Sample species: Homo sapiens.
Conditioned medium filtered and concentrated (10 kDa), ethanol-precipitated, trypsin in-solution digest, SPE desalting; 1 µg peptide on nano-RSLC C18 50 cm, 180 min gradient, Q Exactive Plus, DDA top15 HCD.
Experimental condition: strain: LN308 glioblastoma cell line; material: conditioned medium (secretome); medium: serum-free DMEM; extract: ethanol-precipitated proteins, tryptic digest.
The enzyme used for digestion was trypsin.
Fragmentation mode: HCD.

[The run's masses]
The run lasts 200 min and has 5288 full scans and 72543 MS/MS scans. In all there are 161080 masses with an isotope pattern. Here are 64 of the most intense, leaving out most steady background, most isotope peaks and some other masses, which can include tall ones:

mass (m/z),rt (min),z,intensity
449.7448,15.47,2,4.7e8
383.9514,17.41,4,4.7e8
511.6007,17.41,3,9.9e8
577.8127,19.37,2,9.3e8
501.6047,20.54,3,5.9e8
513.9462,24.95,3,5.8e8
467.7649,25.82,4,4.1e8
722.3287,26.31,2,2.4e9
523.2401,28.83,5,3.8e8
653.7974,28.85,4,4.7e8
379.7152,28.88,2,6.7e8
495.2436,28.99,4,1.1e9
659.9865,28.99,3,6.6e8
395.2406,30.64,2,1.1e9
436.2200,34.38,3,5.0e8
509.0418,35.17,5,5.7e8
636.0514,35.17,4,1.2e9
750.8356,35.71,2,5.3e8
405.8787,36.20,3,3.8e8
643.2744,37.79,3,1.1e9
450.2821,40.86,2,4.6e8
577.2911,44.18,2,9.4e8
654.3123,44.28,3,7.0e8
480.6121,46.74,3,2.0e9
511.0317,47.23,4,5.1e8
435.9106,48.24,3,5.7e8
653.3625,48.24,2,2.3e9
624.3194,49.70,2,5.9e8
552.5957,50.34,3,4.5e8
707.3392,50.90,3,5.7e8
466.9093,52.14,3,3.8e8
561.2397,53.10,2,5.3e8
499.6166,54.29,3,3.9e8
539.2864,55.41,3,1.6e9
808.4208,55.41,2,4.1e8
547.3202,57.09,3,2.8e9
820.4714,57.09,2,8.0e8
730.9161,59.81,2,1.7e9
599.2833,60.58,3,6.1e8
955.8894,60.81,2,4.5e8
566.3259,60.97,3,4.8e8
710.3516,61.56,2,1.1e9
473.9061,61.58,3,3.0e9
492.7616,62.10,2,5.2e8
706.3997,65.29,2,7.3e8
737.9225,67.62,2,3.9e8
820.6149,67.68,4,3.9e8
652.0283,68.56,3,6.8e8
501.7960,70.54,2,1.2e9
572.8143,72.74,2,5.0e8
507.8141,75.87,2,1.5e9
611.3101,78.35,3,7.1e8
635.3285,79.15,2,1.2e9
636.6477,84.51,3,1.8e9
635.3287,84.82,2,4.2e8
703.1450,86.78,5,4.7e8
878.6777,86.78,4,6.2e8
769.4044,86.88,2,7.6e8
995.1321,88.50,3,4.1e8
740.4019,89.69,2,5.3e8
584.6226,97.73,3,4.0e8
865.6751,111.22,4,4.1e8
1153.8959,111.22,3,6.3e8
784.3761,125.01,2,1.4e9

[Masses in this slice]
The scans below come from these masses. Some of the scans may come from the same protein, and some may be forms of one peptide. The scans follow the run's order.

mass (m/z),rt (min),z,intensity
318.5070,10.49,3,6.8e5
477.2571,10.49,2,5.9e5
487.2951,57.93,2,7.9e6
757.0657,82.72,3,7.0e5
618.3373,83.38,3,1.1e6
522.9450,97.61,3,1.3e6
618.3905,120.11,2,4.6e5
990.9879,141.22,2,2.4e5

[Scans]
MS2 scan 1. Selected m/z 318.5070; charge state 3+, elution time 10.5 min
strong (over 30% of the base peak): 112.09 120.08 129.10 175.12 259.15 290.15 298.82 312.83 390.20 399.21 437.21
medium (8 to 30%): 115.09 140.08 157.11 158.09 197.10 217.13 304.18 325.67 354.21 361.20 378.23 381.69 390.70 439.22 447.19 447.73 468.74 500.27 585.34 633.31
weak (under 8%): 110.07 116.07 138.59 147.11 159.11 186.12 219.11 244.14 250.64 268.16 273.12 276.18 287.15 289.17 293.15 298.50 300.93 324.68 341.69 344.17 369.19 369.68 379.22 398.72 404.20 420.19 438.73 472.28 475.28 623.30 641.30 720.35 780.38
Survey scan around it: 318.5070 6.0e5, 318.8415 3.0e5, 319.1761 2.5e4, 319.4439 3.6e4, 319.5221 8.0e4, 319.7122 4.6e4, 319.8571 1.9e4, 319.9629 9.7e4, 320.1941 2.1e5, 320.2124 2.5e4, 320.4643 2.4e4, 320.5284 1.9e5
Rank 1: RFGRFDR (confidence 0.99)
Source protein: Transitional endoplasmic reticulum ATPase (VCP, P55072)
Annotation: 112.09 -> imm(R-NH3), 120.08 -> imm(F), 157.11 -> y1-H2O, 158.09 -> y1-NH3, 175.12 -> y1, 219.11 -> y3^2, 250.64 -> b4-NH3^2, 259.15 -> b4^2, 273.12 -> y2-NH3, 276.18 -> a2, 287.15 -> b2-NH3, 290.15 -> y2, 304.18 -> b2, 312.83 -> precursor-NH3^3, 325.67 -> y5^2, 344.17 -> b3-NH3, 361.20 -> b3, 381.69 -> b6-NH3^2, 390.20 -> b6^2, 390.70 -> y6-NH3^2, 399.21 -> y6^2, 420.19 -> y3-NH3, 437.21 -> y3, 500.27 -> b4-NH3, 633.31 -> y5-NH3, 780.38 -> y6-NH3

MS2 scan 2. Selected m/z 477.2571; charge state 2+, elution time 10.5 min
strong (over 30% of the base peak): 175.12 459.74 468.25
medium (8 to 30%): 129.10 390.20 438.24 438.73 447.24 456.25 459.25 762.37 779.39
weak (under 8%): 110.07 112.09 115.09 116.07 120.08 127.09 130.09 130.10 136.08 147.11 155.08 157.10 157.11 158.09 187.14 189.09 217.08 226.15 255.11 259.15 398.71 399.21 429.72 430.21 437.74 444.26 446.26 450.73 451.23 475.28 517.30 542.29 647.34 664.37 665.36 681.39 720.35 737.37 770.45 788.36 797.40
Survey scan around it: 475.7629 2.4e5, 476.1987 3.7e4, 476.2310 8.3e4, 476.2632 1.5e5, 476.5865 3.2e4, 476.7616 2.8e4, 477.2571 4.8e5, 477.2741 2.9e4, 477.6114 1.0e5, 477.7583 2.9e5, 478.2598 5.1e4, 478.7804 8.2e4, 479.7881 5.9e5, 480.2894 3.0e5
Same neutral mass as scan 1, in a different charge state and at about the same time. Shared peaks include scan 1's b4^2, b6^2, y1 and y6^2.
Rank 1: RFGRFDR (confidence 0.95)
Source protein: Transitional endoplasmic reticulum ATPase (VCP, P55072)
Annotation: 112.09 -> imm(R-NH3), 120.08 -> imm(F), 157.11 -> y1-H2O, 158.09 -> y1-NH3, 175.12 -> y1, 259.15 -> b4^2, 390.20 -> b6^2, 399.21 -> y6^2, 468.25 -> precursor-H2O^2, 517.30 -> b4, 647.34 -> b5-NH3, 664.37 -> b5, 762.37 -> b6-NH3, 779.39 -> b6, 797.40 -> y6

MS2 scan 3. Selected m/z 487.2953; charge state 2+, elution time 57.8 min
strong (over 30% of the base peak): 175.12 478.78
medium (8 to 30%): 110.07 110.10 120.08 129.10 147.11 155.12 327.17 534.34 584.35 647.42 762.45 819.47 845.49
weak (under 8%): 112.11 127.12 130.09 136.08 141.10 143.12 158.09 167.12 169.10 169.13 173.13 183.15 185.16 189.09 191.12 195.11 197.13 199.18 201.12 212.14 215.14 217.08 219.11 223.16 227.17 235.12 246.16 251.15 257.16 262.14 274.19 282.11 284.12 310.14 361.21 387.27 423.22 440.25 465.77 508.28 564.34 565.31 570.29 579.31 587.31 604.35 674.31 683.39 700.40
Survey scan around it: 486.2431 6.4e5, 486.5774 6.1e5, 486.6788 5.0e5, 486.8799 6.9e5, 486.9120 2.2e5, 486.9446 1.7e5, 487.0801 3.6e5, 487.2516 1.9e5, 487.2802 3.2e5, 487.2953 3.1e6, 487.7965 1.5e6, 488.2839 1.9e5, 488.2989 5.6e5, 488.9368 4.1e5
Rank 1: [+26.0157]-KGDIFLVR (confidence 0.90)
Source protein: Transitional endoplasmic reticulum ATPase (VCP, P55072)
Annotation: 120.08 -> imm(F), 127.12 -> a1, 155.12 -> b1, 158.09 -> y1-NH3, 175.12 -> y1, 195.11 -> b2-NH3, 212.14 -> b2, 257.16 -> y2-NH3, 274.19 -> y2, 310.14 -> b3-NH3, 327.17 -> b3, 387.27 -> y3, 423.22 -> b4-NH3, 440.25 -> b4, 478.78 -> precursor-NH3^2, 534.34 -> y4, 570.29 -> b5-NH3, 587.31 -> b5, 647.42 -> y5, 700.40 -> b6, 762.45 -> y6, 819.47 -> y7

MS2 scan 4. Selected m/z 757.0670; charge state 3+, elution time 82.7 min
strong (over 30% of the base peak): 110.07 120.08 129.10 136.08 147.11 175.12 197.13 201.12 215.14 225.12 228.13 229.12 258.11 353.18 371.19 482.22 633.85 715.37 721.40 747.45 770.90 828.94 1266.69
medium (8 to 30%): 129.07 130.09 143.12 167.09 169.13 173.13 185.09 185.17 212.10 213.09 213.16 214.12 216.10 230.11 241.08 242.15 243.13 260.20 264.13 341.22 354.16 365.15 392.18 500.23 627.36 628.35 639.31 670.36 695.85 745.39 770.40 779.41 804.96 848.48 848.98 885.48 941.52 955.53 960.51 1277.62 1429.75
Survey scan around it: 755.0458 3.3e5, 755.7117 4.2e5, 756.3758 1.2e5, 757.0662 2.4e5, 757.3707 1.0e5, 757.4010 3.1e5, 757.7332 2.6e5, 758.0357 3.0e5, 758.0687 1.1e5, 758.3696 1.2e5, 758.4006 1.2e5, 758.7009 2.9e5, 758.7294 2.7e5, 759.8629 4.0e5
Rank 1: ELQELVQYPVEH[+57.0215]PDKFLK (confidence 0.85); alternatively anything else (confidence 0.15)
Source protein: Transitional endoplasmic reticulum ATPase (VCP, P55072)
Annotation: 110.07 -> imm(H), 120.08 -> imm(F), 129.10 -> y1-H2O, 130.09 -> y1-NH3, 136.08 -> imm(Y), 147.11 -> y1, 169.13 -> PV-CO internal, 185.09 -> PD-CO internal, 185.17 -> LV-CO internal, 197.13 -> PV internal, 201.12 -> VE-CO internal, 213.09 -> PD internal, 213.16 -> LV internal, 215.14 -> a2, 225.12 -> b2-H2O, 228.13 -> VQ internal, 229.12 -> VE internal, 230.11 -> QE-CO internal, 242.15 -> LQ internal, 243.13 -> b2, 258.11 -> QE internal, 260.20 -> y2, 341.22 -> LVQ internal, 353.18 -> b3-H2O, 354.16 -> b3-NH3, 371.19 -> b3, 482.22 -> b4-H2O, 500.23 -> b4, 633.85 -> y10^2, 715.37 -> y11^2, 747.45 -> y6, 770.40 -> y12-H2O^2, 770.90 -> y12-NH3^2, 779.41 -> y12^2, 828.94 -> y13^2, 885.48 -> y14^2, 941.52 -> y7, 1266.69 -> y10, 1429.75 -> y11

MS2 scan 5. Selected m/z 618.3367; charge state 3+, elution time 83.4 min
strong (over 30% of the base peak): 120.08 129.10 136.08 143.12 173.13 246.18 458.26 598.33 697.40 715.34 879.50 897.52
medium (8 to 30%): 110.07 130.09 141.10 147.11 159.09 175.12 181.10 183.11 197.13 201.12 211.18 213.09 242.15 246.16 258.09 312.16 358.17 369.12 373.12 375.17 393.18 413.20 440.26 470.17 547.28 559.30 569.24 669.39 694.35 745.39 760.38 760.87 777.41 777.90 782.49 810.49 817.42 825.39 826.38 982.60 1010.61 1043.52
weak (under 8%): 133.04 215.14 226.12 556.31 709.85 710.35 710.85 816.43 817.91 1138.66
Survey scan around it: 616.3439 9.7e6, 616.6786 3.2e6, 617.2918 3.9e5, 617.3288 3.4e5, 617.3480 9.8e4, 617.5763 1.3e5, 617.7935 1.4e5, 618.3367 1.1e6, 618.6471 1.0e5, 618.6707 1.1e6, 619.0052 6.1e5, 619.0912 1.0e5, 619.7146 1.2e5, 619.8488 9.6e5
Rank 1: [+57.0215]-VRLGDVISIQPC[+57.0215]PDVK (confidence 0.50); alternatively VRLGD[+57.0215]VISIQPC[+57.0215]PDVK (confidence 0.05); alternatively anything else (confidence 0.45)
The fragments leave the site open.
Source protein: Transitional endoplasmic reticulum ATPase (VCP, P55072), if the peptide is right
Annotation for the first candidate: 129.10 -> a1, 130.09 -> y1-NH3, 133.04 -> imm(C(cam)), 147.11 -> y1, 173.13 -> IS-CO internal, 183.11 -> IS-H2O internal, 201.12 -> IS internal, 213.09 -> PD internal, 226.12 -> QP internal, 242.15 -> IQ internal, 246.18 -> y2, 258.09 -> PC[+57.0215] internal, 312.16 -> PDV internal, 358.17 -> y6^2, 373.12 -> C[+57.0215]PD internal, 413.20 -> y7-H2O^2, 458.26 -> y4, 470.17 -> PC[+57.0215]PD internal, 569.24 -> PC[+57.0215]PDV internal, 598.33 -> b5, 697.40 -> b6, 715.34 -> y6, 810.49 -> b7, 825.39 -> y7-H2O, 826.38 -> y7-NH3, 879.50 -> b8-H2O, 897.52 -> b8, 982.60 -> a9, 1010.61 -> b9, 1043.52 -> y9, 1138.66 -> b10

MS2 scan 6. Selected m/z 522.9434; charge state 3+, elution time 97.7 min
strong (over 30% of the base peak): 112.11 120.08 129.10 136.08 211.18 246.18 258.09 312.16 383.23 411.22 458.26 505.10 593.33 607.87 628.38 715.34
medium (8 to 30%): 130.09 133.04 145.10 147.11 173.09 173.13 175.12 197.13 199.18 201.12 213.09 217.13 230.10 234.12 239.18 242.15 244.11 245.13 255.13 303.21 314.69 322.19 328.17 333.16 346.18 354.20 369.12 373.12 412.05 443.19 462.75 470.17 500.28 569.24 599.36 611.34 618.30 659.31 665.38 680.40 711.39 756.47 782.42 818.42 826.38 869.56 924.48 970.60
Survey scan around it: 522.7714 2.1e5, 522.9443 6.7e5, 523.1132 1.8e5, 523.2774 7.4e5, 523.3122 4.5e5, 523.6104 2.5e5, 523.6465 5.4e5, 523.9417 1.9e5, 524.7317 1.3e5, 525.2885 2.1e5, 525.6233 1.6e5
Rank 1: [+26.0157]-LGDVISIQPC[+57.0215]PDVK (confidence 0.90)
Source protein: Transitional endoplasmic reticulum ATPase (VCP, P55072)
Annotation: 112.11 -> a1, 129.10 -> y1-H2O, 130.09 -> y1-NH3, 133.04 -> imm(C(cam)), 147.11 -> y1, 197.13 -> b2, 246.18 -> y2, 312.16 -> b3, 373.12 -> C[+57.0215]PD internal, 383.23 -> a4, 411.22 -> b4, 458.26 -> y4, 470.17 -> PC[+57.0215]PD internal, 569.24 -> PC[+57.0215]PDV internal, 593.33 -> b6-H2O, 611.34 -> b6, 618.30 -> y5, 715.34 -> y6, 826.38 -> y7-NH3

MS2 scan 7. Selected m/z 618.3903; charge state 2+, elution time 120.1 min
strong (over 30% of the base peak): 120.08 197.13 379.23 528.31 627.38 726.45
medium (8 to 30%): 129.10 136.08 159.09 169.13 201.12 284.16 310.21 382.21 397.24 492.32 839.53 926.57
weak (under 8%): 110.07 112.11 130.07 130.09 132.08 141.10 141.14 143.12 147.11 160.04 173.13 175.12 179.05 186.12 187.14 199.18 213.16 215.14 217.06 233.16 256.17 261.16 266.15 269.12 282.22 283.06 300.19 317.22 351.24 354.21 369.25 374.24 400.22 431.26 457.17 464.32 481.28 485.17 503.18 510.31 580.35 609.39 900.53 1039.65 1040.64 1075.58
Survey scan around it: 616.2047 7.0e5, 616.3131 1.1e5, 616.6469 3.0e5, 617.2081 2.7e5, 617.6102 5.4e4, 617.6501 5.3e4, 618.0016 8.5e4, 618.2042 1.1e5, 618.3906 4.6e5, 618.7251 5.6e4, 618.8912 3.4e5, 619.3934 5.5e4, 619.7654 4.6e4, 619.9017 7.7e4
Rank 1: [+26.0157]-LGLSLVVPGGGIK (confidence 0.90)
Source protein: Gamma-soluble NSF attachment protein (NAPG, Q99747)
Annotation: 112.11 -> a1, 129.10 -> y1-H2O, 130.09 -> y1-NH3, 147.11 -> y1, 169.13 -> a2, 173.13 -> LS-CO internal, 197.13 -> b2, 201.12 -> LS internal, 213.16 -> LV internal, 269.12 -> PGGG internal, 282.22 -> a3, 300.19 -> y3-NH3, 310.21 -> b3, 317.22 -> y3, 369.25 -> a4, 374.24 -> y4, 379.23 -> b4-H2O, 382.21 -> PGGGI internal, 397.24 -> b4, 431.26 -> y5, 492.32 -> b5-H2O, 528.31 -> y6, 627.38 -> y7, 726.45 -> y8, 839.53 -> y9, 926.57 -> y10, 1039.65 -> y11

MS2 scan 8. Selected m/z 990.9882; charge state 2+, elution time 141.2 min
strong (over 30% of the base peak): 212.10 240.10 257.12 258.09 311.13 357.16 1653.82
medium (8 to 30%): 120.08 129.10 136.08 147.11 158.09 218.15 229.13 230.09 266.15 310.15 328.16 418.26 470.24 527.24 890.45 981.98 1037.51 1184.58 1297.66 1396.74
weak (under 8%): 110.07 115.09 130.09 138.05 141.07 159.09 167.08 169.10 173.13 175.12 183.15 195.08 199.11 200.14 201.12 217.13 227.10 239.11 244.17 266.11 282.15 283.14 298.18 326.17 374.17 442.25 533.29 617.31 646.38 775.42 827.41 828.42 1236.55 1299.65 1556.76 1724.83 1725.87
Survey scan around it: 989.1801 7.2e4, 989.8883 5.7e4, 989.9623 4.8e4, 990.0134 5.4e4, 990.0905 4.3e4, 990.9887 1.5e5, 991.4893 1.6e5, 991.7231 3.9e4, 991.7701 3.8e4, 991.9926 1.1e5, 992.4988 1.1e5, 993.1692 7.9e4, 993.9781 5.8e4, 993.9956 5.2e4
Rank 1: [+57.0215]-QAAPC[+57.0215]VLFFDELDSIAK (confidence 0.45); alternatively anything else (confidence 0.55)
Source protein: Transitional endoplasmic reticulum ATPase (VCP, P55072), if the peptide is right
Annotation: 120.08 -> imm(F), 129.10 -> y1-H2O, 130.09 -> y1-NH3, 147.11 -> y1, 158.09 -> a1, 169.10 -> AP internal, 200.14 -> y2-H2O, 201.12 -> y2-NH3, 218.15 -> y2, 229.13 -> a2, 230.09 -> PC[+57.0215]-CO internal, 239.11 -> b2-H2O, 240.10 -> b2-NH3, 257.12 -> b2, 258.09 -> PC[+57.0215] internal, 310.15 -> b3-H2O, 311.13 -> b3-NH3, 328.16 -> b3, 357.16 -> PC[+57.0215]V internal, 418.26 -> y4, 470.24 -> PC[+57.0215]VL internal, 533.29 -> y5, 617.31 -> PC[+57.0215]VLF internal, 646.38 -> y6, 775.42 -> y7, 827.41 -> y14^2, 890.45 -> y8, 981.98 -> precursor-H2O^2, 1037.51 -> y9, 1184.58 -> y10, 1297.66 -> y11, 1396.74 -> y12, 1556.76 -> y13, 1653.82 -> y14

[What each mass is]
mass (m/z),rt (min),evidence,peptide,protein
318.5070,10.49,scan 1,RFGRFDR,VCP
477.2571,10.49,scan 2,RFGRFDR,VCP
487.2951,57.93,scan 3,[+26.0157]-KGDIFLVR,VCP
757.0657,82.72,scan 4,ELQELVQYPVEH[+57.0215]PDKFLK,VCP
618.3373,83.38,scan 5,[+57.0215]-VRLGDVISIQPC[+57.0215]PDVK (uncertain),"VCP, if the peptide is right"
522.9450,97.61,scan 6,[+26.0157]-LGDVISIQPC[+57.0215]PDVK,VCP
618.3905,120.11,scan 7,[+26.0157]-LGLSLVVPGGGIK,NAPG
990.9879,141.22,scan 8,[+57.0215]-QAAPC[+57.0215]VLFFDELDSIAK (only a guess),"VCP, if the peptide is right"

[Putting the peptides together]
- Scans 1, 2, 3, 4 and 6: 4 peptides of Transitional endoplasmic reticulum ATPase (VCP, P55072). These scans cover residues 96-109, 148-155, 359-365 and 488-505 of its 806 residues. Scans 5 and 8 may belong here too.